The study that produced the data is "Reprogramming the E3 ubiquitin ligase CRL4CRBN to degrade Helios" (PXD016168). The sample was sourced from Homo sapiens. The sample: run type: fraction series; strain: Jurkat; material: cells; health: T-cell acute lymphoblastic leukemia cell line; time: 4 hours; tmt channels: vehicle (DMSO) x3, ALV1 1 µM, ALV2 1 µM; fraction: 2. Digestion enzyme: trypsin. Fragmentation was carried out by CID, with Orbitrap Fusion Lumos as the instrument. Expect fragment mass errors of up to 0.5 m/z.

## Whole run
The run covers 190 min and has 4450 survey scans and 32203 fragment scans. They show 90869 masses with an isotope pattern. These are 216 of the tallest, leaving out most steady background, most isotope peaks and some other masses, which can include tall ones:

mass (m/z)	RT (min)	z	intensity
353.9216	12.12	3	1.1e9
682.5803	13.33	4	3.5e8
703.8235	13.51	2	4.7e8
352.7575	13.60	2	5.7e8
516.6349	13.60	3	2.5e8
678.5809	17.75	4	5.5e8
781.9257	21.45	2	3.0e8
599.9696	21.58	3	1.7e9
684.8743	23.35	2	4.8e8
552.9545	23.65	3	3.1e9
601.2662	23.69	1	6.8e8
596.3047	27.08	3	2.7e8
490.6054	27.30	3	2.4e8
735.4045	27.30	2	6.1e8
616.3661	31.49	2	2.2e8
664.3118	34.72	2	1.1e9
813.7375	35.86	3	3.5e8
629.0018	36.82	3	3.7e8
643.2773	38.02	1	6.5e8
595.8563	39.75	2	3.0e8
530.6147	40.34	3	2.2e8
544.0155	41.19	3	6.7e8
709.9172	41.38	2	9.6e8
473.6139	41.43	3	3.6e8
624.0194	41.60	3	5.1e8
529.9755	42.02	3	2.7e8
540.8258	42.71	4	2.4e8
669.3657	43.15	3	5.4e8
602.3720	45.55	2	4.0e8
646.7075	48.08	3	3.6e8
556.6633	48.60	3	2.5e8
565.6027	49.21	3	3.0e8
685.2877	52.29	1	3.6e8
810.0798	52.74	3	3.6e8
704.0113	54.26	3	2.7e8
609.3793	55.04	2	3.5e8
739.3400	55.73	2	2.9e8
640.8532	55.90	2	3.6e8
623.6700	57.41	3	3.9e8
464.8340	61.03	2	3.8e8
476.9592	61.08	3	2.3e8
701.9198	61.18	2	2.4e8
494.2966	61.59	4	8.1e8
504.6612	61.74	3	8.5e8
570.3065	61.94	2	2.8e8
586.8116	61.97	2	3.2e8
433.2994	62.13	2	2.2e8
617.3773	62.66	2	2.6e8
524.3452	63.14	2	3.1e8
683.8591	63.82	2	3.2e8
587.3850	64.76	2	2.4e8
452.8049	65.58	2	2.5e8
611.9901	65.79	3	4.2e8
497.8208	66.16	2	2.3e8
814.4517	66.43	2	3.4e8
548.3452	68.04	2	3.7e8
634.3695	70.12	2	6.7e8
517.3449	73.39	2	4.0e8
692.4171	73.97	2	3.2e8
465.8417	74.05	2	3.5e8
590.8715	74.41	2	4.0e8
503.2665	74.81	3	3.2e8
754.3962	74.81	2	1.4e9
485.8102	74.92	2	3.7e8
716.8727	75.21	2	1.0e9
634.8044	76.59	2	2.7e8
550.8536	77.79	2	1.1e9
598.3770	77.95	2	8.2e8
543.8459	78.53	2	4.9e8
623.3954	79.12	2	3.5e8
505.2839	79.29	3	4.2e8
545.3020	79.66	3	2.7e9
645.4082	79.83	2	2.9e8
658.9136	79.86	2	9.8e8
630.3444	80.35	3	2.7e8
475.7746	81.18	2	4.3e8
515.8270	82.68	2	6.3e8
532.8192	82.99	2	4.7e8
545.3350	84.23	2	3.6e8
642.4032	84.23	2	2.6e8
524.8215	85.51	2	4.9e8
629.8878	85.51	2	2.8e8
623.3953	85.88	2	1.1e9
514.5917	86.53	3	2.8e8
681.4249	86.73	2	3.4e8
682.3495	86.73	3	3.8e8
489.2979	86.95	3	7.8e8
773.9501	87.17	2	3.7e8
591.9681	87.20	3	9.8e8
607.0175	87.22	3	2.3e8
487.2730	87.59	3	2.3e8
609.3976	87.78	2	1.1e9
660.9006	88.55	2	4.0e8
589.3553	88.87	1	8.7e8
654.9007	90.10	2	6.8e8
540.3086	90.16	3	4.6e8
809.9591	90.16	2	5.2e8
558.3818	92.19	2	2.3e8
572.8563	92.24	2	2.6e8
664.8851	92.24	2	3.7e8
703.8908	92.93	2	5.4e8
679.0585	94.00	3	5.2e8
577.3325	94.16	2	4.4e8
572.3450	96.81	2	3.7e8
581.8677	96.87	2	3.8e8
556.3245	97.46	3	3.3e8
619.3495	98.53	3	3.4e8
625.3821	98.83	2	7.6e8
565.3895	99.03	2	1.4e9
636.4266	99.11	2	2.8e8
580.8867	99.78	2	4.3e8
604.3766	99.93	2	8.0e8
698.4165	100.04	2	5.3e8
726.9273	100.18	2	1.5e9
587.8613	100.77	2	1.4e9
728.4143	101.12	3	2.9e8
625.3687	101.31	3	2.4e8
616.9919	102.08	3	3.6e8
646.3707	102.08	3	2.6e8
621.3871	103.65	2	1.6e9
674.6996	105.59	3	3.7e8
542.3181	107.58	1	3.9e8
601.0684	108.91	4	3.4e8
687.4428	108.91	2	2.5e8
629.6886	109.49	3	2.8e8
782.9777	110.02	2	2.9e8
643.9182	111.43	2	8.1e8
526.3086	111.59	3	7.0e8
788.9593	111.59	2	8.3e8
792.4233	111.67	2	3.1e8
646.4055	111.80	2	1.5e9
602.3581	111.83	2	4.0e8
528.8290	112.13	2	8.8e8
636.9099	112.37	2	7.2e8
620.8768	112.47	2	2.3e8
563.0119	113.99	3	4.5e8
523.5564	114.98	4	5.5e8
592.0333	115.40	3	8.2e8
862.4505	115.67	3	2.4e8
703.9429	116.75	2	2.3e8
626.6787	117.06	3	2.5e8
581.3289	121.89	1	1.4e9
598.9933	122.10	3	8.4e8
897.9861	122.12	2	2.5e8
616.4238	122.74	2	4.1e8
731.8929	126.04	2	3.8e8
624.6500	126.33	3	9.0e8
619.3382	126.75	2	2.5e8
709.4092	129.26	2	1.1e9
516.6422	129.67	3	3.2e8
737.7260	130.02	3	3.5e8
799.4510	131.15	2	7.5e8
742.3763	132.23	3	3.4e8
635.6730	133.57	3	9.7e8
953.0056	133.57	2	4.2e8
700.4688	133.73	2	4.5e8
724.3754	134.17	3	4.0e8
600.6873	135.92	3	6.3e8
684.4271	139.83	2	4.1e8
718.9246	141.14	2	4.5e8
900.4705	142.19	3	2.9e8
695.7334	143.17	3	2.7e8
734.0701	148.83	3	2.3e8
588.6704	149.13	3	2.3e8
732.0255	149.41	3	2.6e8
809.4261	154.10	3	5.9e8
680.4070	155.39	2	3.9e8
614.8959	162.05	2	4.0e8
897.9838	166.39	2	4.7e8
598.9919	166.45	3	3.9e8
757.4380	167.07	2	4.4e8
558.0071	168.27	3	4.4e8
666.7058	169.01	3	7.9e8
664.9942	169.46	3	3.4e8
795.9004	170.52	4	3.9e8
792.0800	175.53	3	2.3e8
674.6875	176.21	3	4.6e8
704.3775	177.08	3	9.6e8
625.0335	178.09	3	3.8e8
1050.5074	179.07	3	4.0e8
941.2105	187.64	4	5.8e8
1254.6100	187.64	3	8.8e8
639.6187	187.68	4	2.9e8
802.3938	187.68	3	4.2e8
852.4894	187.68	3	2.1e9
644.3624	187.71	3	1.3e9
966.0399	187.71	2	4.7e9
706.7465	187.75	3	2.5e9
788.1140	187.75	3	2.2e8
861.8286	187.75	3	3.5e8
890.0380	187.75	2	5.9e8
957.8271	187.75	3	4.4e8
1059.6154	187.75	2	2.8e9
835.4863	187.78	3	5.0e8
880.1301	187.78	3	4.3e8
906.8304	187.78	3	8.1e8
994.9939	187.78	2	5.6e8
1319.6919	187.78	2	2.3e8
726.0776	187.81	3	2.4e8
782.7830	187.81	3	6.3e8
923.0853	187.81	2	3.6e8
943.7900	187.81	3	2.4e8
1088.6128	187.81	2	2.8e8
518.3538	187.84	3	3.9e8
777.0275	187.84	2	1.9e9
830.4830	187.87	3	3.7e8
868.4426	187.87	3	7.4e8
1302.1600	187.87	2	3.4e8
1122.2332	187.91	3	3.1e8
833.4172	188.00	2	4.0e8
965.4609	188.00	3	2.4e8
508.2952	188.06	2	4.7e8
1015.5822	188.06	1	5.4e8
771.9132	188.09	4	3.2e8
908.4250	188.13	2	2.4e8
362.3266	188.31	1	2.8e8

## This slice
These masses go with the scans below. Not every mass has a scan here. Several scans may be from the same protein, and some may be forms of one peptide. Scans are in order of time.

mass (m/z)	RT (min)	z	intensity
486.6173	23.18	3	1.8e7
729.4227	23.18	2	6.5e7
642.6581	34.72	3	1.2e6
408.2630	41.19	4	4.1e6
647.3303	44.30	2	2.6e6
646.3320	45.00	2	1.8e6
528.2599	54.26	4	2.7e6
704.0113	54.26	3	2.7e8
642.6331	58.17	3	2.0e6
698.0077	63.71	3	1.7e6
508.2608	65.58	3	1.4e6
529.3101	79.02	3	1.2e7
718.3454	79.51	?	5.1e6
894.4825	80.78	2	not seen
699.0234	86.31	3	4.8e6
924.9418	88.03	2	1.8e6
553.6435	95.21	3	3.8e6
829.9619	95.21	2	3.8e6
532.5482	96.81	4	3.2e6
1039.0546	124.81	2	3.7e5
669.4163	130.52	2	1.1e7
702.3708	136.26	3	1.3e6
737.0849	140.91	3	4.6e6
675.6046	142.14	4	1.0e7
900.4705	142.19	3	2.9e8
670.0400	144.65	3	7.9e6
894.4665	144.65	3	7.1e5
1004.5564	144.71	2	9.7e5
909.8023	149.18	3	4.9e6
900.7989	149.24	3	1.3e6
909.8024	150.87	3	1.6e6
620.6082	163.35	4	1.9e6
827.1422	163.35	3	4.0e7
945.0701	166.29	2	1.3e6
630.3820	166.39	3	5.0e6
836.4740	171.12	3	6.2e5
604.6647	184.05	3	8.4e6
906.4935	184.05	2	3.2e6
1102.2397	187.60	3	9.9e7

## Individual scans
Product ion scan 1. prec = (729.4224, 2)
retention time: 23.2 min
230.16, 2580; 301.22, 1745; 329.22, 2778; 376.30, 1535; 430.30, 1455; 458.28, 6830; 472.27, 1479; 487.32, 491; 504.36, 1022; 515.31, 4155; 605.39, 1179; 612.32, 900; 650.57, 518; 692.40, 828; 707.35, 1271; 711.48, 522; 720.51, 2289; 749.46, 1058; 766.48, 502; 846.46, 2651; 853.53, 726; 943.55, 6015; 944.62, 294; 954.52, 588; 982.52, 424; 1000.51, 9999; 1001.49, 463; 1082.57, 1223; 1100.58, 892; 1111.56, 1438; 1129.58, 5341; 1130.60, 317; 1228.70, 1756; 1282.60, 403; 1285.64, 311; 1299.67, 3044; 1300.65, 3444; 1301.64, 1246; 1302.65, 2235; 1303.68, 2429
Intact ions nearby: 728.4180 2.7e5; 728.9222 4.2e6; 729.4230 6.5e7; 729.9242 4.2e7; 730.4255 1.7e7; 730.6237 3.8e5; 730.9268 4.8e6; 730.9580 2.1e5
Peptide matches:
  (tmt)-VEGPPGSTQK(tmt) - near certain, 99%
Assignments:
376.30,y1
504.36,y2
605.39,y3
692.40,y4
749.46,y5
846.46,y6
943.55,y7
472.27,y7++
1000.51,y8
1129.58,y9
329.22,b1
458.28,b2
515.31,b3
612.32,b4
766.48,b6
853.53,b7
954.52,b8
1082.57,b9
982.52,y8-H2O
1111.56,y9-H2O
301.22,a1
430.30,a2
720.51,precursor-H2O++
944.62,y7 isotope
1001.49,y8 isotope
1130.60,y9 isotope

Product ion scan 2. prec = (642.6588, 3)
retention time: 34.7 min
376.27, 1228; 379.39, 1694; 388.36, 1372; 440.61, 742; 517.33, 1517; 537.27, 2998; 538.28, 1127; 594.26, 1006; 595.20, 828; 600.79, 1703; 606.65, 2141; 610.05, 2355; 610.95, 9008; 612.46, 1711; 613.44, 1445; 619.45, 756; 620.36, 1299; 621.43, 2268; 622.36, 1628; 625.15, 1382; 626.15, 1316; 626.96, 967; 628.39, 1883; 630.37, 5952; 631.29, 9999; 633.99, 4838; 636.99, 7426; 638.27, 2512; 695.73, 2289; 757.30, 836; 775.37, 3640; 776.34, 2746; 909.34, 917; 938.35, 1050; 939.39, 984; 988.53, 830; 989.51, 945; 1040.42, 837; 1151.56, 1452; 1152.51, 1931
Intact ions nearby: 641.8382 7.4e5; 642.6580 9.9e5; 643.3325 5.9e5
Peptide matches:
  (tmt)-SVTLPC(cam)TYHTSTSSR - very likely, 90%
Assignments:
537.27,y5
638.27,y6
775.37,y7
938.35,y8
517.33,b3
630.37,b4
988.53,b7
1151.56,b8
620.36,y6-H2O
757.30,y7-H2O
612.46,b4-H2O
388.36,y7++ or a2
636.99,precursor-H2O+++
538.28,y5 isotope

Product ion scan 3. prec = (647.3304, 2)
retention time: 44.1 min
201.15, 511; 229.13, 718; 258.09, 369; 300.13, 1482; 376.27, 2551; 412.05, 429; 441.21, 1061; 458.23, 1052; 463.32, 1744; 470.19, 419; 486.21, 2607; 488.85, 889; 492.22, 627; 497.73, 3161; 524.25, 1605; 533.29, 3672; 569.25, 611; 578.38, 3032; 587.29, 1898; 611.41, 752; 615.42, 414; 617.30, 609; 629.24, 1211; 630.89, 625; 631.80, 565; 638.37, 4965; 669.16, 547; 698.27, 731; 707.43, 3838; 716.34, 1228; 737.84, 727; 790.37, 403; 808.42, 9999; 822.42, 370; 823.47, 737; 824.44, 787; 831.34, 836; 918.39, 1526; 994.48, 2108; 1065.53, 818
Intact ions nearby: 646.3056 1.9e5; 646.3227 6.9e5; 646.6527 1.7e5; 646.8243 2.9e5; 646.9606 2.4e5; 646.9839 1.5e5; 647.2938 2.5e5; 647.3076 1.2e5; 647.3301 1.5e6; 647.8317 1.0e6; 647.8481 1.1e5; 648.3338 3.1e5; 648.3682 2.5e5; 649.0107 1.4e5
Peptide matches:
  DIAWTEDSK(tmt) - near certain, 99%
Assignments:
376.27,y1
463.32,y2
578.38,y3
707.43,y4
808.42,y5
994.48,y6
497.73,y6++
1065.53,y7
533.29,y7++
229.13,b2
300.13,b3
486.21,b4
587.29,b5
716.34,b6
831.34,b7
918.39,b8
790.37,y5-H2O
488.85,y6-H2O++
524.25,y7-H2O++
569.25,b5-H2O
698.27,b6-H2O
201.15,a2
458.23,a4
638.37,precursor-H2O++

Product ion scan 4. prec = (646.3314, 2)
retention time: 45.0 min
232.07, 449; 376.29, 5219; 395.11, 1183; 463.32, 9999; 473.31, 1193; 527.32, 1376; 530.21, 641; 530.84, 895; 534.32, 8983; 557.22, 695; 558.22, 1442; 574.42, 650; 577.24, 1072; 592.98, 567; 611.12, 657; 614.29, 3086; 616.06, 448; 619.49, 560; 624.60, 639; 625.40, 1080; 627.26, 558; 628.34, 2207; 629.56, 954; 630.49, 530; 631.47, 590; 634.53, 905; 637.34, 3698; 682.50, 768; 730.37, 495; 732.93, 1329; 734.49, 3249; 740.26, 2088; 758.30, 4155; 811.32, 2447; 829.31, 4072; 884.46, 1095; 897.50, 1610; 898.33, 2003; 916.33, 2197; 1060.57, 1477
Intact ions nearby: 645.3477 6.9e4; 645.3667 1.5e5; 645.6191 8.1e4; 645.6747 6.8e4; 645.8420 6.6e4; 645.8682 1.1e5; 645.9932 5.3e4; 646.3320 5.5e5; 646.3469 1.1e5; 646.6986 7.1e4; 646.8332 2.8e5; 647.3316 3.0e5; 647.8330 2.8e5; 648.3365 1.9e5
Peptide matches:
  AC(cam)YYSLASK(tmt) - near certain, 99%
Assignments:
376.29,y1
463.32,y2
534.32,y3
734.49,y5
897.50,y6
1060.57,y7
530.84,y7++
232.07,b2
395.11,b3
558.22,b4
758.30,b6
829.31,b7
916.33,b8
627.26,b5-H2O
740.26,b6-H2O
811.32,b7-H2O
898.33,b8-H2O
530.21,a4
730.37,a6
637.34,precursor-H2O++

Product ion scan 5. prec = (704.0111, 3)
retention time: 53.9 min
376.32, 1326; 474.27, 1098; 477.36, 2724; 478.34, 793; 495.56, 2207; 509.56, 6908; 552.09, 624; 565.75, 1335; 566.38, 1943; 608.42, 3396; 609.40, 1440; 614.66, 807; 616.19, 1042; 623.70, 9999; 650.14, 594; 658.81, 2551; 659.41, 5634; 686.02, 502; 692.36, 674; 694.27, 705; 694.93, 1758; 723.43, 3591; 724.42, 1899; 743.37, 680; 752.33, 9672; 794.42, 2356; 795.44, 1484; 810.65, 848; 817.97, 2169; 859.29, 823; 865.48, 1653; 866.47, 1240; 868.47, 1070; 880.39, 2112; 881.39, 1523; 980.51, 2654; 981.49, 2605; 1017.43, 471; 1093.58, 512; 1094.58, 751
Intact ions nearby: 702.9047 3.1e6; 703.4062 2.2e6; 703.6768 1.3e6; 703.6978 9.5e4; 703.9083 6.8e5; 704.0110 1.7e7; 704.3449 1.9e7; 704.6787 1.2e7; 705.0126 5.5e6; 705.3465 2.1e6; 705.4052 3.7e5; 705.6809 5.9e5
Peptide matches:
  (tmt)-EDQYDHLDAADMTK(tmt) - near certain, 99%
Assignments:
376.32,y1
477.36,y2
608.42,y3
723.43,y4
794.42,y5
865.48,y6
980.51,y7
1093.58,y8
616.19,y9++
474.27,b2
880.39,b5
1017.43,b6
509.56,b6++
565.75,b7++
623.70,b8++
658.81,b9++
694.27,b10++
752.33,b11++
478.34,y2 isotope
609.40,y3 isotope
724.42,y4 isotope
795.44,y5 isotope
881.39,b5 isotope

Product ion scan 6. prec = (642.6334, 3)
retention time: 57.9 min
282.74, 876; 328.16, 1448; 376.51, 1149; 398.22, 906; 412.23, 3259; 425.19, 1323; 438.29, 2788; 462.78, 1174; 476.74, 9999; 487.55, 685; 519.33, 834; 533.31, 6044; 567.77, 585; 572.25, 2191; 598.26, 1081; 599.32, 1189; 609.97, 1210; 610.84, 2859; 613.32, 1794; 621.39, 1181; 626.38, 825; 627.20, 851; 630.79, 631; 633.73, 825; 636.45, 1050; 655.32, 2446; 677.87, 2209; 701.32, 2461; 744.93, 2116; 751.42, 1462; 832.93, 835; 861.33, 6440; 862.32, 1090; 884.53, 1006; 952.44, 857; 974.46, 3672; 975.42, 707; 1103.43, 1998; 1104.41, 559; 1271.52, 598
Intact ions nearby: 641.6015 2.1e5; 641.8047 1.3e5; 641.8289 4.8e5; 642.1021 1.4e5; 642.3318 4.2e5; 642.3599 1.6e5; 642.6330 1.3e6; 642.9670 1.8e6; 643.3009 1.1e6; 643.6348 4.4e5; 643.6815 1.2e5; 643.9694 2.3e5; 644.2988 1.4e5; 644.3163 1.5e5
Peptide matches:
  (tmt)-AHC(cam)GPAELC(cam)EFYSR - near certain, 99%
Assignments:
425.19,y3
572.25,y4
701.32,y5
861.33,y6
974.46,y7
487.55,y7++
1103.43,y8
1271.52,y10
636.45,y10++
744.93,y12++
438.29,b2
598.26,b3
655.32,b4
328.16,b4++
412.23,b6++
952.44,b7
476.74,b7++
533.31,b8++
613.32,b9++
677.87,b10++
751.42,b11++
832.93,b12++
627.20,y10-H2O++ or a4
862.32,y6 isotope
975.42,y7 isotope
1104.41,y8 isotope

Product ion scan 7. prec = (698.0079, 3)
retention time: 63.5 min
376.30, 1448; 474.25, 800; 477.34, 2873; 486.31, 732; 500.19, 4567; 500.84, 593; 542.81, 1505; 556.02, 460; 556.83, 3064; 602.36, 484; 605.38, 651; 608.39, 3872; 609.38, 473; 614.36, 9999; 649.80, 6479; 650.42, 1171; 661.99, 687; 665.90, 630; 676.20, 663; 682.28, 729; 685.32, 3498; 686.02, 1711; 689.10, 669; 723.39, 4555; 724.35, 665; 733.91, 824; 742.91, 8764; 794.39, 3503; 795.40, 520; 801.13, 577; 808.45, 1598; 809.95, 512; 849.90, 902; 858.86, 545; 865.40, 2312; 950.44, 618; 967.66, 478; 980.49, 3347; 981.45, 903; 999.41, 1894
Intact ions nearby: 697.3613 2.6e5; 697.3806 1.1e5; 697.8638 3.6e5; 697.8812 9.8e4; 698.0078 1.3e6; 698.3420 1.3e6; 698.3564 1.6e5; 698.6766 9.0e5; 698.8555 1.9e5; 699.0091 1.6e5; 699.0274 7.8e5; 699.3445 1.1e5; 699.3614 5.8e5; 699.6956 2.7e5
Against scan 5, the neutral mass is about 18.01 Da lighter. The peaks in common include that scan's b2, y1, y2, y3, y4, y5, y6 and y7. Moved by the same mass, divided by the ion's charge: scan 5's b6 to 999.41, b6++ to 500.19, b7++ to 556.83, b8++ to 614.36, b9++ to 649.80.
Peptide matches:
  (tmt)-EDQYD(-h2o)HLDAADMTK(tmt) - very likely, 85%
Assignments:
376.30,y1
477.34,y2
608.39,y3
723.39,y4
794.39,y5
865.40,y6
980.49,y7
809.95,y12++
474.25,b2
602.36,b3
999.41,b6
500.19,b6++
556.83,b7++
614.36,b8++
649.80,b9++
685.32,b10++
742.91,b11++
808.45,b12++
605.38,b8-H2O++
733.91,b11-H2O++
849.90,b13-H2O++
609.38,y3 isotope
724.35,y4 isotope
795.40,y5 isotope

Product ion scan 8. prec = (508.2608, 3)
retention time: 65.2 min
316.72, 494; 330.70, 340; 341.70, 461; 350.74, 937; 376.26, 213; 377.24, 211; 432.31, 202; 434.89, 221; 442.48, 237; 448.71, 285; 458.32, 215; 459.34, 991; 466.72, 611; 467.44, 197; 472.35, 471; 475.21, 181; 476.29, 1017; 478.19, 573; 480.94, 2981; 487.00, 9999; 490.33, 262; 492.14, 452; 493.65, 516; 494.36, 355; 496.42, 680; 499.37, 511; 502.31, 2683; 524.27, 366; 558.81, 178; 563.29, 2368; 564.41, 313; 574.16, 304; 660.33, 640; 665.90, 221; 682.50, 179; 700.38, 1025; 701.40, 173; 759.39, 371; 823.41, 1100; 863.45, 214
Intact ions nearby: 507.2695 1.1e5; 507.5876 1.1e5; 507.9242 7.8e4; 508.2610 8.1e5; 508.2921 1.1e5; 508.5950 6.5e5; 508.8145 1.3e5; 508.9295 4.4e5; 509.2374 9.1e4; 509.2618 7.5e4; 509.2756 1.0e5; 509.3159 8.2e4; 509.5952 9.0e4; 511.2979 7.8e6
Peptide matches:
  (tmt)-M(ox)PWYHSSLTR - near certain, 99%
Assignments:
476.29,y4
563.29,y5
700.38,y6
863.45,y7
432.31,y7++
660.33,b3
823.41,b4
480.94,b5++
524.27,b6++
458.32,y4-H2O
459.34,y4-NH3
350.74,y6++ or y8+++
502.31,precursor-H2O+++
564.41,y5 isotope
701.40,y6 isotope

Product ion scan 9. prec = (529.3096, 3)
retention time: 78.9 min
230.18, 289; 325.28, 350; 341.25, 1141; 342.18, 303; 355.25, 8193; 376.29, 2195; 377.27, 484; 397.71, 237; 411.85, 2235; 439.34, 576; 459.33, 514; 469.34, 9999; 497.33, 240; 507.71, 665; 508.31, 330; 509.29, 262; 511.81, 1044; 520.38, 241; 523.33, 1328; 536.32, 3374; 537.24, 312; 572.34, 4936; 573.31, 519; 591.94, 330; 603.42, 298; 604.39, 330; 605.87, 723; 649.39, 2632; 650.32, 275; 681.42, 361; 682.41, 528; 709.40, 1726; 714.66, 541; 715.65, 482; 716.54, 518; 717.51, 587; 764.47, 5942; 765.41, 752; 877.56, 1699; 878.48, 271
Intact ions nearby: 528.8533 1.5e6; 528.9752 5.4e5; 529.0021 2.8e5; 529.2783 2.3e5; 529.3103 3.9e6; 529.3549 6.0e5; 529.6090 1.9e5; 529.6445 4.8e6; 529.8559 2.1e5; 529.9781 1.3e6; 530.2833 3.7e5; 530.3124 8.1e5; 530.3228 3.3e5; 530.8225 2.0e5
Peptide matches:
  (tmt)-SAALHIDLC(cam)K(tmt) - near certain, 99%
Assignments:
376.29,y1
536.32,y2
649.39,y3
325.28,y3++
764.47,y4
877.56,y5
439.34,y5++
507.71,y6++
459.33,b3
572.34,b4
709.40,b5
355.25,b5++
411.85,b6++
469.34,b7++
605.87,b9++
523.33,precursor-H2O+++
377.27,y1 isotope
537.24,y2 isotope
573.31,b4 isotope
650.32,y3 isotope
765.41,y4 isotope
878.48,y5 isotope

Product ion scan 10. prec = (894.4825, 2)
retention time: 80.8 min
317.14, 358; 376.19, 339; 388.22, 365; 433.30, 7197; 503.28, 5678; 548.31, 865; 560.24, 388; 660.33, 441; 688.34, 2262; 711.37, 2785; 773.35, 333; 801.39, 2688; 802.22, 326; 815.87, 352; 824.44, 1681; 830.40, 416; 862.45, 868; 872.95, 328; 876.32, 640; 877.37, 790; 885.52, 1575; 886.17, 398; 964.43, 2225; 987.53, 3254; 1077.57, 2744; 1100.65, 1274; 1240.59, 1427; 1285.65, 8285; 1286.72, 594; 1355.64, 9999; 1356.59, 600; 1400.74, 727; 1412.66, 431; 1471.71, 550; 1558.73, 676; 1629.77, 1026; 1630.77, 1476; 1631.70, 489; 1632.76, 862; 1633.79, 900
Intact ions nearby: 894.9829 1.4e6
Peptide matches:
  (tmt)-SADGQIYIYDGK(tmt) - near certain, 99%
Assignments:
376.19,y1
433.30,y2
548.31,y3
711.37,y4
824.44,y5
987.53,y6
1100.65,y7
1285.65,y9
1400.74,y10
1471.71,y11
317.14,b1
388.22,b2
503.28,b3
560.24,b4
688.34,b5
801.39,b6
964.43,b7
1077.57,b8
1240.59,b9
1355.64,b10
1412.66,b11
660.33,a5
773.35,a6
885.52,precursor-H2O++
802.22,b6 isotope
1286.72,y9 isotope
1356.59,b10 isotope

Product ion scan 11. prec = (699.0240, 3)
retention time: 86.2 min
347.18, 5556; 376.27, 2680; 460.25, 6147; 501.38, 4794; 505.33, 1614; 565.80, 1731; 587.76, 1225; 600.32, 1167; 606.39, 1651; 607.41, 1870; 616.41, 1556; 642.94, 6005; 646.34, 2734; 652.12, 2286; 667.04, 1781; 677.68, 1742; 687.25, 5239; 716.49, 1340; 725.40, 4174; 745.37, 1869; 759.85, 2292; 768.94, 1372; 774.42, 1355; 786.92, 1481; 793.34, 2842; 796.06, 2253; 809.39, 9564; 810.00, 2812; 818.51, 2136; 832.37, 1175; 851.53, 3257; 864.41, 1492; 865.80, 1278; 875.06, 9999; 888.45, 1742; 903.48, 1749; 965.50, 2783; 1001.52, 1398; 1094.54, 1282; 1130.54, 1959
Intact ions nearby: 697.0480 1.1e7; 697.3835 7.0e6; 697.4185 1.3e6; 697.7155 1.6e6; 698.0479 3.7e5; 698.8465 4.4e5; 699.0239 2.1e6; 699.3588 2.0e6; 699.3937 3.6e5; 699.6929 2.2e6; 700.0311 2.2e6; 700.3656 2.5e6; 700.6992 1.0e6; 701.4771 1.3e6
Peptide matches:
  (tmt)-EIQSSNLETAM(ox)SVIGDR - near certain, 99%
Assignments:
347.18,y3
460.25,y4
646.34,y6
793.34,y7
864.41,y8
965.50,y9
1094.54,y10
600.32,b3
687.25,b4
774.42,b5
888.45,b6
1001.52,b7
501.38,b7++
1130.54,b8
565.80,b8++
616.41,b9++
652.12,b10++
725.40,b11++
768.94,b12++
818.51,b13++
875.06,b14++
903.48,b15++
607.41,b9-H2O++
642.94,b10-H2O++
716.49,b11-H2O++
759.85,b12-H2O++
809.39,b13-H2O++

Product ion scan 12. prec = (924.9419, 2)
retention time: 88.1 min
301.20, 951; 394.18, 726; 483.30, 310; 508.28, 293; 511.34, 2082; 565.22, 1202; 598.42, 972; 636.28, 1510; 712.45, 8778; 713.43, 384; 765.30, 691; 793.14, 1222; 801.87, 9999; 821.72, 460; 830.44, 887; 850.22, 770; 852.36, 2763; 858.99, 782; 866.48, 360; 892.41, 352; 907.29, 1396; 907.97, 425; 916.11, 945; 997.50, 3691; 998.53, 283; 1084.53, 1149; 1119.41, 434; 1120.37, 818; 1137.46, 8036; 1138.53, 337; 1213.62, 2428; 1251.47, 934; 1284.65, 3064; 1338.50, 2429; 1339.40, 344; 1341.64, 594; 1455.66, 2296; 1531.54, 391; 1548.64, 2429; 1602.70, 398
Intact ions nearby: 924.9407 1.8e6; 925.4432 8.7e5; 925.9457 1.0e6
Peptide matches:
  (tmt)-APISNPGMSEAGNFGGN - near certain, 99%
Assignments:
394.18,y4
508.28,y5
565.22,y6
636.28,y7
765.30,y8
852.36,y9
1137.46,y12
1251.47,y13
1338.50,y14
1548.64,y16
301.20,b1
511.34,b3
598.42,b4
712.45,b5
866.48,b7
997.50,b8
1084.53,b9
1213.62,b10
1284.65,b11
1341.64,b12
1455.66,b13
1602.70,b14
1119.41,y12-H2O
1120.37,y12-NH3
1531.54,y16-NH3
483.30,a3
916.11,precursor-H2O++
713.43,b5 isotope
998.53,b8 isotope
1138.53,y12 isotope
1339.40,y14 isotope

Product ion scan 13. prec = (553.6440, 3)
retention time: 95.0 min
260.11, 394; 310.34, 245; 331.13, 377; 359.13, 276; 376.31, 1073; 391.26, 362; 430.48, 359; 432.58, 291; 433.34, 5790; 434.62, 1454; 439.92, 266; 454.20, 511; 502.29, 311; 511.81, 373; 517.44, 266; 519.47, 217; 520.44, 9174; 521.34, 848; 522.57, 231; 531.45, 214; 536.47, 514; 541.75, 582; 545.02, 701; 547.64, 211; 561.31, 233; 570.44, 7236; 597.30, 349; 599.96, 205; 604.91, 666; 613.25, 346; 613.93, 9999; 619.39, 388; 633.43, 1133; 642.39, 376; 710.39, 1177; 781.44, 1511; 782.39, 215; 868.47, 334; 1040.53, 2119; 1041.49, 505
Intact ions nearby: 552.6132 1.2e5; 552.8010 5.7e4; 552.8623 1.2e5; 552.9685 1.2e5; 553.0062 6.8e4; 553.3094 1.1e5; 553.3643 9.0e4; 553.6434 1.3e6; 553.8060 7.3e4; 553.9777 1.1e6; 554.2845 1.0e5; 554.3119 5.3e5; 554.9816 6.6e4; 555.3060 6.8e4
Peptide matches:
  (tmt)-GFYIASGDVSGK(tmt) - near certain, 99%
Assignments:
376.31,y1
433.34,y2
520.44,y3
619.39,y4
310.34,y4++
439.92,y7++
613.25,y10++
597.30,b3
710.39,b4
781.44,b5
868.47,b6
434.62,b6++
1040.53,b8
570.44,b9++
642.39,b11++
502.29,y3-H2O
511.81,b8-H2O++
561.31,b9-H2O++
633.43,b11-H2O++
521.34,y3 isotope
782.39,b5 isotope
1041.49,b8 isotope

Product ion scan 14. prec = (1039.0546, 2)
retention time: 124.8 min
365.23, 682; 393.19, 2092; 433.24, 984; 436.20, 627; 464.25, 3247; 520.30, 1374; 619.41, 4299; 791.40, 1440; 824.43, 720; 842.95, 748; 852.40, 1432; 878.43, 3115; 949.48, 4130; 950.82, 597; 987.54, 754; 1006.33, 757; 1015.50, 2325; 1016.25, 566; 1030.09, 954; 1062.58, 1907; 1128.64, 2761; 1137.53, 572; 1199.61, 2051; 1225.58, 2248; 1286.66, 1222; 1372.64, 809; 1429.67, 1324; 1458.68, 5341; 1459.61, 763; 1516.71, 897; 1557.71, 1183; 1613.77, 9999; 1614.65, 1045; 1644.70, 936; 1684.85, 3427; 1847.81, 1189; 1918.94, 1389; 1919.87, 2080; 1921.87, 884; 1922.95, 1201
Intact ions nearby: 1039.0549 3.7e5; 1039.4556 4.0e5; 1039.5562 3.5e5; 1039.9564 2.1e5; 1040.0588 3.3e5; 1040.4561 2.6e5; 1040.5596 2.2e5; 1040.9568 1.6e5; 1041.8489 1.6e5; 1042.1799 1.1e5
Compared with scan 13, the neutral mass is about 418.18 Da heavier. Recurring here: scan 13's y2, y3 and y4. Moved by the same mass: scan 13's b3 to 1015.50 (b7 here), b4 to 1128.64 (b8 here), b5 to 1199.61 (b9 here), b6 to 1286.66 (b10 here), b8 to 1458.68 (b12 here).
Peptide matches:
  (tmt)-YAPSGFYIASGDVSGK(tmt) - near certain, 99%
Assignments:
433.24,y2
520.30,y3
619.41,y4
791.40,y6
878.43,y7
949.48,y8
1062.58,y9
1225.58,y10
1372.64,y11
1429.67,y12
1516.71,y13
1613.77,y14
1684.85,y15
842.95,y15++
393.19,b1
464.25,b2
852.40,b6
1015.50,b7
1128.64,b8
1199.61,b9
1286.66,b10
1458.68,b12
1557.71,b13
1644.70,b14
365.23,a1
436.20,a2
824.43,a6
987.54,a7
1030.09,precursor-H2O++
1459.61,b12 isotope
1614.65,y14 isotope

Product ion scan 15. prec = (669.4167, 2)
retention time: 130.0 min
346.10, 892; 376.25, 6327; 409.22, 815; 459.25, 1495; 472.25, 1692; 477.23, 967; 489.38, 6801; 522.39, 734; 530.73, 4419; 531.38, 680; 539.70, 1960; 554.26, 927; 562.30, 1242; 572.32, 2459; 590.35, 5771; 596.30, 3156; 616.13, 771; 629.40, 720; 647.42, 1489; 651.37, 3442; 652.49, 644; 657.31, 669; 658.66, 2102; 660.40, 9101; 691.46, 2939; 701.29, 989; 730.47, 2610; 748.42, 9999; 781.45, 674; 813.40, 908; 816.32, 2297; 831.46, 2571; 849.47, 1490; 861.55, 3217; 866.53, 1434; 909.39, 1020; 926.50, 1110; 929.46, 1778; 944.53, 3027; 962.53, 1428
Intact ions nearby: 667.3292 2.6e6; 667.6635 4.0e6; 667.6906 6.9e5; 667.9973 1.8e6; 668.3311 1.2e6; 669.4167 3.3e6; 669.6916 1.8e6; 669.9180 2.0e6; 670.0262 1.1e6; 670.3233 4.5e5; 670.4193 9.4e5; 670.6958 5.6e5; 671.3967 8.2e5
Peptide matches:
  LYSILGTTLK(tmt) - near certain, 99%
Assignments:
376.25,y1
489.38,y2
691.46,y4
861.55,y6
531.38,y8++
477.23,b4
647.42,b6
849.47,b8
962.53,b9
472.25,y2-NH3
522.39,y8-H2O++
346.10,b3-H2O
459.25,b4-H2O
572.32,b5-H2O
629.40,b6-H2O
831.46,b8-H2O
944.53,b9-H2O
590.35,y3 or b5
730.47,y5-H2O or b7-H2O
748.42,y5 or b7
660.40,precursor-H2O++

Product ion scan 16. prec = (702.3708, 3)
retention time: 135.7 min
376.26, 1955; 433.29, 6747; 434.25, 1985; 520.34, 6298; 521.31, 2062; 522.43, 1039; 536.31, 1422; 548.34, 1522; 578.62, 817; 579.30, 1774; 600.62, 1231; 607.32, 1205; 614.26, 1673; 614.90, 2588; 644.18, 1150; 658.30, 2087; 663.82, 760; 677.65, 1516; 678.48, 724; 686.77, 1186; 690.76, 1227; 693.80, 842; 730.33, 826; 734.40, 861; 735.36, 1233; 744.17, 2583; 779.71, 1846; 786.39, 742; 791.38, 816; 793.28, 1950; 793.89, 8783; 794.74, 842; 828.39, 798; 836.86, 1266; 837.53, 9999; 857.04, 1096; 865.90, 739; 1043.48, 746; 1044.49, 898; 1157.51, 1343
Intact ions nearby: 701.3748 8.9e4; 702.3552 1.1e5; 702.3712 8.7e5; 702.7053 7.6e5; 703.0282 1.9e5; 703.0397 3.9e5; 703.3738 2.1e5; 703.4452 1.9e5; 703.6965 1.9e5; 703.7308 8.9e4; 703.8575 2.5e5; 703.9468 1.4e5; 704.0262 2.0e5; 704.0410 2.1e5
Relative to scan 14, the neutral mass is about 28.00 Da heavier. Shared peaks include scan 14's y2, y3 and y6. Shifted by that mass, divided by the ion's charge: that scan's b7 to 1043.48, y15++ to 857.04.
Peptide matches:
  (tmt)-YAPS(fo)GFYIASGDVSGK(tmt) - likely, 80%
Assignments:
376.26,y1
433.29,y2
520.34,y3
734.40,y5
791.38,y6
857.04,y15++
1043.48,b7
579.30,b8++
614.26,b9++
744.17,b12++
793.28,b13++
836.86,b14++
865.90,b15++
658.30,b4-H2O or b10++
686.77,y11++ or b11++
434.25,y2 isotope
521.31,y3 isotope

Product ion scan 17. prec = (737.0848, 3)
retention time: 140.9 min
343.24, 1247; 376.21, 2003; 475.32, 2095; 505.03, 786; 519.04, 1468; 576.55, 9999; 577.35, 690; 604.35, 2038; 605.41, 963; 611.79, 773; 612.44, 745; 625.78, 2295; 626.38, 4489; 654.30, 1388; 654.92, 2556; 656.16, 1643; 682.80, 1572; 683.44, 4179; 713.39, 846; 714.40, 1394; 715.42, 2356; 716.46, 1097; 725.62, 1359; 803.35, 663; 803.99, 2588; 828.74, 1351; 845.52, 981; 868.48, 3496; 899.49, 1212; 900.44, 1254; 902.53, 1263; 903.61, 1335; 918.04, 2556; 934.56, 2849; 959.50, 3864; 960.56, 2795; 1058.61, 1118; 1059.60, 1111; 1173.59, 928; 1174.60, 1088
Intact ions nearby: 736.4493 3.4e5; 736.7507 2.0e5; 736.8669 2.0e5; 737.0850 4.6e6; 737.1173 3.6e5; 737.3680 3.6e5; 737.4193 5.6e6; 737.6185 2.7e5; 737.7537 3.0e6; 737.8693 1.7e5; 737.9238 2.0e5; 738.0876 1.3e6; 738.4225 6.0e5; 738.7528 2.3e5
Peptide matches:
  (tmt)-IPSVSWHDVGGLQEVK(tmt) - near certain, 99%
Assignments:
376.21,y1
475.32,y2
604.35,y3
845.52,y5
902.53,y6
959.50,y7
1058.61,y8
1173.59,y9
343.24,b1
626.38,b4
713.39,b5
899.49,b6
519.04,b7++
576.55,b8++
625.78,b9++
654.30,b10++
682.80,b11++
803.35,b13++
714.40,y4-H2O
715.42,y4-NH3
605.41,y3 isotope
716.46,y4-NH3 isotope
960.56,y7 isotope

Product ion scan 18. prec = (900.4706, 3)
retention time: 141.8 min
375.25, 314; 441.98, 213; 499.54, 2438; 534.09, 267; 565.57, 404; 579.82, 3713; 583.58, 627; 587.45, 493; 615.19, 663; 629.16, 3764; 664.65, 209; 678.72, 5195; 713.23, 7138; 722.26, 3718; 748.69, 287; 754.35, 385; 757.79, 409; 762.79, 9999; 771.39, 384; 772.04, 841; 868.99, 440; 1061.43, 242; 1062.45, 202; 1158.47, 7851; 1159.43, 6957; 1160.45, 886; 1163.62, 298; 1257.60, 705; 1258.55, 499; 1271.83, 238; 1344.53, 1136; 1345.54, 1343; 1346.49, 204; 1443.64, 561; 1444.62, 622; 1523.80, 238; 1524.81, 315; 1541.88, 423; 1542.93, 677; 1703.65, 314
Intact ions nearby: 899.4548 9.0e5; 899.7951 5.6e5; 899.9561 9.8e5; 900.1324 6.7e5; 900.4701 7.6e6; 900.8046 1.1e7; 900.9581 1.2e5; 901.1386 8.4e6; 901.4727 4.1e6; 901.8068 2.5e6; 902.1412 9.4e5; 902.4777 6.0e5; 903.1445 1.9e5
Peptide matches:
  (tmt)-K(tmt)PVVDC(cam)VVSVPC(cam)FYTDAER - near certain, 99%
Assignments:
375.25,y3
754.35,y6
1061.43,y8
1158.47,y9
579.82,y9++
1257.60,y10
1344.53,y11
1443.64,y12
772.04,y13++
587.45,b1
441.98,b4++
499.54,b5++
678.72,b8++
1541.88,b10
771.39,b10++
1523.80,b10-H2O
629.16,y10++ or b7++
722.26,y12++ or b9++
1062.45,y8 isotope
1159.43,y9 isotope
1258.55,y10 isotope
1444.62,y12 isotope

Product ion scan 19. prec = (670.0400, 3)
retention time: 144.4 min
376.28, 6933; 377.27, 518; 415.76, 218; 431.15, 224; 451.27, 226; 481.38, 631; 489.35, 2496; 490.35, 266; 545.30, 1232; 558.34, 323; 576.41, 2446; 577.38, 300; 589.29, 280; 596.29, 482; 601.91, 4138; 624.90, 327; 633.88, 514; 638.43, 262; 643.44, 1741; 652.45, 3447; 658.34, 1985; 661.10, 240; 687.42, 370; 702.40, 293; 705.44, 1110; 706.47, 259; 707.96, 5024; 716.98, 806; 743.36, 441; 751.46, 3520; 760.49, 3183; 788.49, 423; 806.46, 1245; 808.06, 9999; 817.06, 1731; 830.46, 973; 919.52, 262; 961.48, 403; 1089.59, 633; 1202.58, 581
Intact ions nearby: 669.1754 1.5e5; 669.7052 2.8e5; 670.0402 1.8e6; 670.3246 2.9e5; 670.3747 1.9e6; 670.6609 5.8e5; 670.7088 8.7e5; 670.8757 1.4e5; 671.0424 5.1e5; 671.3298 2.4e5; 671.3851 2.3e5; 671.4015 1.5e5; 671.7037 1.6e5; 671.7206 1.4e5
Peptide matches:
  (tmt)-ETELQMQLTESLK(tmt) - near certain, 99%
Assignments:
376.28,y1
489.35,y2
576.41,y3
705.44,y4
806.46,y5
919.52,y6
589.29,b3
702.40,b4
830.46,b5
961.48,b6
481.38,b6++
1089.59,b7
545.30,b7++
1202.58,b8
601.91,b8++
652.45,b9++
716.98,b10++
760.49,b11++
817.06,b12++
558.34,y3-H2O
687.42,y4-H2O
788.49,y5-H2O
451.27,y6-H2O++
643.44,b9-H2O++
707.96,b10-H2O++
751.46,b11-H2O++
808.06,b12-H2O++
377.27,y1 isotope
490.35,y2 isotope
577.38,y3 isotope
706.47,y4 isotope

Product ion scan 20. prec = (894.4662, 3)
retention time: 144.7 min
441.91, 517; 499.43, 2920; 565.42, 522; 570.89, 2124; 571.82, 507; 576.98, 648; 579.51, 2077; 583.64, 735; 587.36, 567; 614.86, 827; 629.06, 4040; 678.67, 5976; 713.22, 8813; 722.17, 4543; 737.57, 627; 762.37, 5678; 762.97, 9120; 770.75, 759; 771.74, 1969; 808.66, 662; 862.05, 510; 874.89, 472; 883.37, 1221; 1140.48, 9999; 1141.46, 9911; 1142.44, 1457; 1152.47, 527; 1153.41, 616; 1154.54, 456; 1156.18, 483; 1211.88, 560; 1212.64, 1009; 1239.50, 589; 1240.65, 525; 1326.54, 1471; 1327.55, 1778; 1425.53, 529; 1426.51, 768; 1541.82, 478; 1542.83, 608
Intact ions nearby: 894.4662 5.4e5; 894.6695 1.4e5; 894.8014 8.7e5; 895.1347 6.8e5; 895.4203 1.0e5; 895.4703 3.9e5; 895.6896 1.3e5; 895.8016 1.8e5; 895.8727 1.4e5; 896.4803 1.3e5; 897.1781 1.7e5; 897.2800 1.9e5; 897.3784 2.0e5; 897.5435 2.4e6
Peptide matches:
  (tmt)-K(tmt)PVVDC(cam)VVSVPC(cam)FYT(-h2o)DAER - toss-up, 40%
  (tmt)-K(tmt)PVVDC(cam)VVSVPC(cam)FYTD(-h2o)AER - long shot, 35%
  (tmt)-K(tmt)PVVDC(cam)VVSVPC(cam)FYTDAE(-h2o)R - long shot, 10%
These differ only in where the modification sits.
Assignments (top candidate):
883.37,y7
1140.48,y9
570.89,y9++
1239.50,y10
1326.54,y11
1425.53,y12
713.22,y12++
762.97,y13++
587.36,b1
441.91,b4++
499.43,b5++
579.51,b6++
629.06,b7++
678.67,b8++
722.17,b9++
1541.82,b10
771.74,b10++
1240.65,y10 isotope

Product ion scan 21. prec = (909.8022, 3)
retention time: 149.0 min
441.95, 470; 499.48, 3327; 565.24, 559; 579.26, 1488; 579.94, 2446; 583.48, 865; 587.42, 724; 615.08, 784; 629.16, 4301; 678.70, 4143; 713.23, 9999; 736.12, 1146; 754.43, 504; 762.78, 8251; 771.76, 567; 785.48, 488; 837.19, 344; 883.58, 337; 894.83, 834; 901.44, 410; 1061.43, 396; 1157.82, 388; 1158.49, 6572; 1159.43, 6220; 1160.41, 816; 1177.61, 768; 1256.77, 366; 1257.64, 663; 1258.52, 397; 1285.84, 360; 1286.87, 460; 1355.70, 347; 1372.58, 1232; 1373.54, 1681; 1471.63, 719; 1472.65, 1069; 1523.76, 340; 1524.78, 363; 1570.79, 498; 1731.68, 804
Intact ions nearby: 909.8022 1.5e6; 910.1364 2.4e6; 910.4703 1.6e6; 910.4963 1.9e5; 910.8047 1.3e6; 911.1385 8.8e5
Against scan 18, this peptide measures about 27.99 Da heavier. Shared peaks include that scan's b4++, b5++, b8++, y6, y8, y9, y9++ and y10. Moved by the same mass, divided by the ion's charge: scan 18's b10++ to 785.48, y11 to 1372.58, y12 to 1471.63.
Peptide matches:
  (tmt)-K(tmt)PVVDC(cam)VVS(fo)VPC(cam)FYTDAER - very likely, 85%
Assignments:
754.43,y6
901.44,y7
1061.43,y8
1158.49,y9
579.94,y9++
1257.64,y10
1372.58,y11
1471.63,y12
1570.79,y13
587.42,b1
441.95,b4++
499.48,b5++
1157.82,b6
579.26,b6++
1256.77,b7
678.70,b8++
736.12,b9++
785.48,b10++
629.16,y10++ or b7++
1258.52,y10 isotope

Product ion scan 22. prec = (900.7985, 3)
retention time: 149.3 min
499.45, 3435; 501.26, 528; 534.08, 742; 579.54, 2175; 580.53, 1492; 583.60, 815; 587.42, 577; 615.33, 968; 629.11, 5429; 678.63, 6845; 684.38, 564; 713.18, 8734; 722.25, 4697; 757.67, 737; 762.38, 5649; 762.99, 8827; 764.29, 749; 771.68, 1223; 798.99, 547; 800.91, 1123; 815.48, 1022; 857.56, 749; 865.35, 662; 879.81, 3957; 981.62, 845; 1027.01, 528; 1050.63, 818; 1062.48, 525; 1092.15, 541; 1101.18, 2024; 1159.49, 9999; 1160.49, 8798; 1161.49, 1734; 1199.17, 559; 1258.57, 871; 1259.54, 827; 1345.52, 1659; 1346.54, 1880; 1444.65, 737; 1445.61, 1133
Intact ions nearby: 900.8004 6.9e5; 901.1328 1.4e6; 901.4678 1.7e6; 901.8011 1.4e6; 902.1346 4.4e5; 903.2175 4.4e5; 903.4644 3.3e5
Peptide matches:
  (tmt)-K(tmt)PVVDC(cam)VVSVPC(cam)FYTDAER(cit) - toss-up, 40%
Assignments:
1062.48,y8
1159.49,y9
1258.57,y10
1345.52,y11
1444.65,y12
587.42,b1
684.38,b2
499.45,b5++
579.54,b6++
629.11,b7++
678.63,b8++
722.25,b9++
771.68,b10++
713.18,b9-H2O++
762.38,b10-H2O++
1160.49,y9 isotope
1259.54,y10 isotope

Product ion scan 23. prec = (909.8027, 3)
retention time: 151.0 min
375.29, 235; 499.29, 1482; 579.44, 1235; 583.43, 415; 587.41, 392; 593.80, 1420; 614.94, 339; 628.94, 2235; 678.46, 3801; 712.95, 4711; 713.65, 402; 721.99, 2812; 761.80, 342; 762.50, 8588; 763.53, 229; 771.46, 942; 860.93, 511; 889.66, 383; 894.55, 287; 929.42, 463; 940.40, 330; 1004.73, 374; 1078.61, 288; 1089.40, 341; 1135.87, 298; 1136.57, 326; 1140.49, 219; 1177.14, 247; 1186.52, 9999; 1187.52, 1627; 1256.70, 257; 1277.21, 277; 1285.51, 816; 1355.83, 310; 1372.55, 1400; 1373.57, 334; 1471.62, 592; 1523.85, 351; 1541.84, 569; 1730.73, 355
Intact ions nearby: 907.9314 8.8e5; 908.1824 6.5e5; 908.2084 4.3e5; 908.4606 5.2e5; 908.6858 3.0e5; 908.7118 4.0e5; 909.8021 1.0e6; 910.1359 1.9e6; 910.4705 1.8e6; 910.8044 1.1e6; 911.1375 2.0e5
Same precursor as scan 21, but 2 min later. A modification may sit on another residue here, which would move the fragments between the two sites. Shared peaks include scan 21's b1, b5++, b6++, b7, b8++, y11 and y12.
Peptide matches:
  (tmt)-K(tmt)PVVDC(cam)VVSVPC(cam)FYT(fo)DAER - very likely, 85%
Assignments:
375.29,y3
929.42,y7
1089.40,y8
1186.52,y9
593.80,y9++
1285.51,y10
1372.55,y11
1471.62,y12
1730.73,y14
587.41,b1
499.29,b5++
579.44,b6++
1256.70,b7
628.94,b7++
1355.83,b8
678.46,b8++
721.99,b9++
1541.84,b10
771.46,b10++
1177.14,b16++
1277.21,b18++
712.95,b9-H2O++
1523.85,b10-H2O
762.50,b10-H2O++
1187.52,y9 isotope
1373.57,y11 isotope

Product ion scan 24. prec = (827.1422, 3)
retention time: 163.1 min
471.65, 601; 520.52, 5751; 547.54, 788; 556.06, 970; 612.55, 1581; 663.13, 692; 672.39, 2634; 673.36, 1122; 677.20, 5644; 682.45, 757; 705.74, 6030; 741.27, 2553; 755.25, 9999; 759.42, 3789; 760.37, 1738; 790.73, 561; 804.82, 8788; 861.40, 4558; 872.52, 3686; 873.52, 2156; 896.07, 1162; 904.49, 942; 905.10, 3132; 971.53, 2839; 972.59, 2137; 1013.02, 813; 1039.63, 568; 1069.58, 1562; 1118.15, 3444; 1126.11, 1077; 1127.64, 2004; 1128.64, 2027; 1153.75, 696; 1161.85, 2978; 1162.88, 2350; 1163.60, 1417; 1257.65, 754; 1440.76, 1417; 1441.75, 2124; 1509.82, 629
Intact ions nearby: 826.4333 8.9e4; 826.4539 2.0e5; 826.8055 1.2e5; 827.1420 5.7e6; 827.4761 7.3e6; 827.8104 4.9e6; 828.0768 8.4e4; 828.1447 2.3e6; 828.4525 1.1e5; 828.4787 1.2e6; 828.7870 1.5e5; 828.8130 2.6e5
Peptide matches:
  (tmt)-LLSRPQDALEGVVLSPSLEAR - near certain, 99%
Assignments:
672.39,y6
759.42,y7
872.52,y8
971.53,y9
1127.64,y11
1440.76,y14
1013.02,y19++
1069.58,y20++
1039.63,b7
520.52,b7++
612.55,b9++
677.20,b10++
705.74,b11++
755.25,b12++
804.82,b13++
861.40,b14++
904.49,b15++
682.45,b4-NH3
556.06,b8++ or y11-NH3++
673.36,y6 isotope
760.37,y7 isotope
873.52,y8 isotope
972.59,y9 isotope

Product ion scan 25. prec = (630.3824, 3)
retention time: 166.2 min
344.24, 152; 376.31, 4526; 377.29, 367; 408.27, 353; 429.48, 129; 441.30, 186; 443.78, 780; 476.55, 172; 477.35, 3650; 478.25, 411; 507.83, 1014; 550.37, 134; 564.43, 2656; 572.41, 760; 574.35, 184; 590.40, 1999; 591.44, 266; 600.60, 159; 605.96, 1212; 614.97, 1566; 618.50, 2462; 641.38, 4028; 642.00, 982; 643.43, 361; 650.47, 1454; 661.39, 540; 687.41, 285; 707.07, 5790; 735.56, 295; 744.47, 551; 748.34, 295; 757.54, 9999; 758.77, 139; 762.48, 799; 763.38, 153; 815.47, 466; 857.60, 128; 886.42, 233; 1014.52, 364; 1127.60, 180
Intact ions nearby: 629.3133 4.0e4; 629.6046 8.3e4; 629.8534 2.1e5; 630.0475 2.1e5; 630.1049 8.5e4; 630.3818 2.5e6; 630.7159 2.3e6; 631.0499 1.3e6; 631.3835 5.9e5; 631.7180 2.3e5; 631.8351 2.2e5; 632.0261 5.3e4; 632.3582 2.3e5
Peptide matches:
  (tmt)-C(cam)LALQAQITALTK(tmt) - near certain, 99%
Assignments:
376.31,y1
477.35,y2
590.40,y3
661.39,y4
762.48,y5
574.35,b3
687.41,b4
815.47,b5
408.27,b5++
886.42,b6
443.78,b6++
1014.52,b7
507.83,b7++
1127.60,b8
564.43,b8++
614.97,b9++
650.47,b10++
707.07,b11++
757.54,b12++
572.41,y3-H2O
643.43,y4-H2O
744.47,y5-H2O
605.96,b9-H2O++
641.38,b10-H2O++
748.34,b12-H2O++
377.29,y1 isotope
478.25,y2 isotope
591.44,y3 isotope
763.38,y5 isotope

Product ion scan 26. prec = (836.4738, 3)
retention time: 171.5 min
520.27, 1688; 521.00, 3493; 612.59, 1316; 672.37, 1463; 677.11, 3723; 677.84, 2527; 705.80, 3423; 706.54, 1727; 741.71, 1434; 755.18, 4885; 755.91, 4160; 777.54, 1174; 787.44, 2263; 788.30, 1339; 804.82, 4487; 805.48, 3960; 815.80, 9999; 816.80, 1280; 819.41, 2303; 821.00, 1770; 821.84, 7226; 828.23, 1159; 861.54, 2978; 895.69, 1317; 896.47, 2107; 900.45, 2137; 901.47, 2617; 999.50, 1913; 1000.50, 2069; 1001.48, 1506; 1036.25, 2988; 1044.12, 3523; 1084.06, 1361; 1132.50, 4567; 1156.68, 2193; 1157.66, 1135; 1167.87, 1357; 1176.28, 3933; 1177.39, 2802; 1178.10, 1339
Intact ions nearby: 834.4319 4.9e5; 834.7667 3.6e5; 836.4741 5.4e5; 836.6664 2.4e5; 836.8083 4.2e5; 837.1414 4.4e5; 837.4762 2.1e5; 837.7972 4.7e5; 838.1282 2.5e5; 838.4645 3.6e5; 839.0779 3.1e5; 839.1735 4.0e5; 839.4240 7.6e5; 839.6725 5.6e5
Peptide matches:
  (tmt)-LLSRPQDALEGVVLS(fo)PSLEAR - long shot, 35%
Assignments:
672.37,y6
787.44,y7
900.45,y8
999.50,y9
520.27,b7++
612.59,b9++
677.11,b10++
705.80,b11++
755.18,b12++
804.82,b13++
788.30,y7 isotope

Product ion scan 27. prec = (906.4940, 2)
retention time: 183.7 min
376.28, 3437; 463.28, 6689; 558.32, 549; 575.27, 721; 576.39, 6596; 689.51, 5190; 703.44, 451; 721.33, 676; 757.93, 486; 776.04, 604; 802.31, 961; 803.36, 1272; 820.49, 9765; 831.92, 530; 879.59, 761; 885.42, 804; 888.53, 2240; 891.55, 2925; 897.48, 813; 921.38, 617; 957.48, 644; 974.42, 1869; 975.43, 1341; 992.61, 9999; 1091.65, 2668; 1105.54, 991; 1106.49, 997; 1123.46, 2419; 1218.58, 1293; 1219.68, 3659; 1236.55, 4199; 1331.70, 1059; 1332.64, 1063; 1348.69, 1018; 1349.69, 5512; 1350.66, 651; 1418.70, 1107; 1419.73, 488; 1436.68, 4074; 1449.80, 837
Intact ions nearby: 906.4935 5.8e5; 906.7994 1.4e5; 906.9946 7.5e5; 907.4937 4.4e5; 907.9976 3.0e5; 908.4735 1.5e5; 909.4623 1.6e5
Peptide matches:
  NFTTEQVTAMLLSK(tmt) - near certain, 99%
Assignments:
376.28,y1
463.28,y2
576.39,y3
689.51,y4
820.49,y5
891.55,y6
992.61,y7
1091.65,y8
1219.68,y9
1348.69,y10
1449.80,y11
776.04,y12++
721.33,b6
921.38,b8
1123.46,b10
1236.55,b11
1349.69,b12
1436.68,b13
558.32,y3-H2O
575.27,b5-H2O
703.44,b6-H2O
802.31,b7-H2O
803.36,b7-NH3
974.42,b9-H2O
1105.54,b10-H2O
1106.49,b10-NH3
1218.58,b11-H2O
1332.64,b12-NH3
1418.70,b13-H2O
1331.70,b12-H2O or y10-NH3
897.48,precursor-H2O++
1350.66,b12 isotope

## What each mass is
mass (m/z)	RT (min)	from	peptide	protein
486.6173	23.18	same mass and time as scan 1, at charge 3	(tmt)-VEGPPGSTQK(tmt)	ZAP70
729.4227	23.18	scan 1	(tmt)-VEGPPGSTQK(tmt)	ZAP70
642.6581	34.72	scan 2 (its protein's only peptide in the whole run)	(tmt)-SVTLPC(cam)TYHTSTSSR	GPA33 (rests on one peptide)
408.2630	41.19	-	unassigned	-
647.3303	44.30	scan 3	DIAWTEDSK(tmt)	WDR1
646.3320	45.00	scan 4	AC(cam)YYSLASK(tmt)	ZAP70
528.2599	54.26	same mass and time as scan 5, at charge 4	(tmt)-EDQYDHLDAADMTK(tmt)	HSPA4
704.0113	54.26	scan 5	(tmt)-EDQYDHLDAADMTK(tmt)	HSPA4
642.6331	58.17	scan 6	(tmt)-AHC(cam)GPAELC(cam)EFYSR	ZAP70
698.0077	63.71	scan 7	(tmt)-EDQYD(-h2o)HLDAADMTK(tmt)	HSPA4
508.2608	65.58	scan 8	(tmt)-M(ox)PWYHSSLTR	ZAP70
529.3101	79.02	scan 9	(tmt)-SAALHIDLC(cam)K(tmt)	INTS4
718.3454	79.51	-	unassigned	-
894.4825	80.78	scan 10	(tmt)-SADGQIYIYDGK(tmt)	WDR1
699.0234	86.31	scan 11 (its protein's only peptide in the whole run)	(tmt)-EIQSSNLETAM(ox)SVIGDR	HYPK (rests on one peptide)
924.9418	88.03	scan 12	(tmt)-APISNPGMSEAGNFGGN	RPA2
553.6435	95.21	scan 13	(tmt)-GFYIASGDVSGK(tmt)	WDR1
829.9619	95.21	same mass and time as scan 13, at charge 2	(tmt)-GFYIASGDVSGK(tmt)	WDR1
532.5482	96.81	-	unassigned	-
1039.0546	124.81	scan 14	(tmt)-YAPSGFYIASGDVSGK(tmt)	WDR1
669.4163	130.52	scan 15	LYSILGTTLK(tmt)	WDR1
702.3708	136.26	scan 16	(tmt)-YAPS(fo)GFYIASGDVSGK(tmt) (uncertain)	WDR1, if the peptide is right
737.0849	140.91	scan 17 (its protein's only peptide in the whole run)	(tmt)-IPSVSWHDVGGLQEVK(tmt)	PEX6 (rests on one peptide)
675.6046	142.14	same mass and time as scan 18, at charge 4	(tmt)-K(tmt)PVVDC(cam)VVSVPC(cam)FYTDAER	HSPA4
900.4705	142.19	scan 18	(tmt)-K(tmt)PVVDC(cam)VVSVPC(cam)FYTDAER	HSPA4
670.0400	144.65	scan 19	(tmt)-ETELQMQLTESLK(tmt)	FKBP15
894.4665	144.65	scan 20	(tmt)-K(tmt)PVVDC(cam)VVSVPC(cam)FYT(-h2o)DAER (site uncertain)	HSPA4
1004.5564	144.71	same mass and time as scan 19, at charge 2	(tmt)-ETELQMQLTESLK(tmt)	FKBP15
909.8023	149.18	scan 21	(tmt)-K(tmt)PVVDC(cam)VVS(fo)VPC(cam)FYTDAER	HSPA4
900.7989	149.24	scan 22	(tmt)-K(tmt)PVVDC(cam)VVSVPC(cam)FYTDAER(cit) (only a guess)	HSPA4, if the peptide is right
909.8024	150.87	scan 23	(tmt)-K(tmt)PVVDC(cam)VVSVPC(cam)FYT(fo)DAER	HSPA4
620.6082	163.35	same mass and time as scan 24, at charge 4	(tmt)-LLSRPQDALEGVVLSPSLEAR	ATAD3A
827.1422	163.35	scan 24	(tmt)-LLSRPQDALEGVVLSPSLEAR	ATAD3A
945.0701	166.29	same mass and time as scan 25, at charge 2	(tmt)-C(cam)LALQAQITALTK(tmt)	FKBP15
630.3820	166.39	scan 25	(tmt)-C(cam)LALQAQITALTK(tmt)	FKBP15
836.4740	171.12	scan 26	(tmt)-LLSRPQDALEGVVLS(fo)PSLEAR (only a guess)	ATAD3A, if the peptide is right
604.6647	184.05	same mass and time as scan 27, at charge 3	NFTTEQVTAMLLSK(tmt)	HSPA4
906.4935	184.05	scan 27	NFTTEQVTAMLLSK(tmt)	HSPA4
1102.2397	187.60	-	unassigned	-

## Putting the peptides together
- Scans 1, 4, 6 and 8: 4 peptides of Tyrosine-protein kinase ZAP-70 (ZAP70, P43403). These scans cover residues 76-89, 161-170 and 595-613 of its 619 residues.
- Scans 3, 10, 13, 14 and 15: 5 peptides of WD repeat-containing protein 1 (WDR1, O75083). These scans cover residues 66-81, 107-115, 208-219 and 471-480 of its 606 residues. Scan 16 may belong here too.
- Scans 5, 7, 18, 20, 21, 23 and 27: 3 peptides of Heat shock 70 kDa protein 4 (HSPA4, P34932). These scans cover residues 111-124, 135-153 and 720-733 of its 840 residues. Scan 22 may belong here too.
- Scans 19 and 25: 2 peptides of FK506-binding protein 15 (FKBP15, Q5T1M5). These scans cover residues 666-678 and 845-857 of its 1219 residues.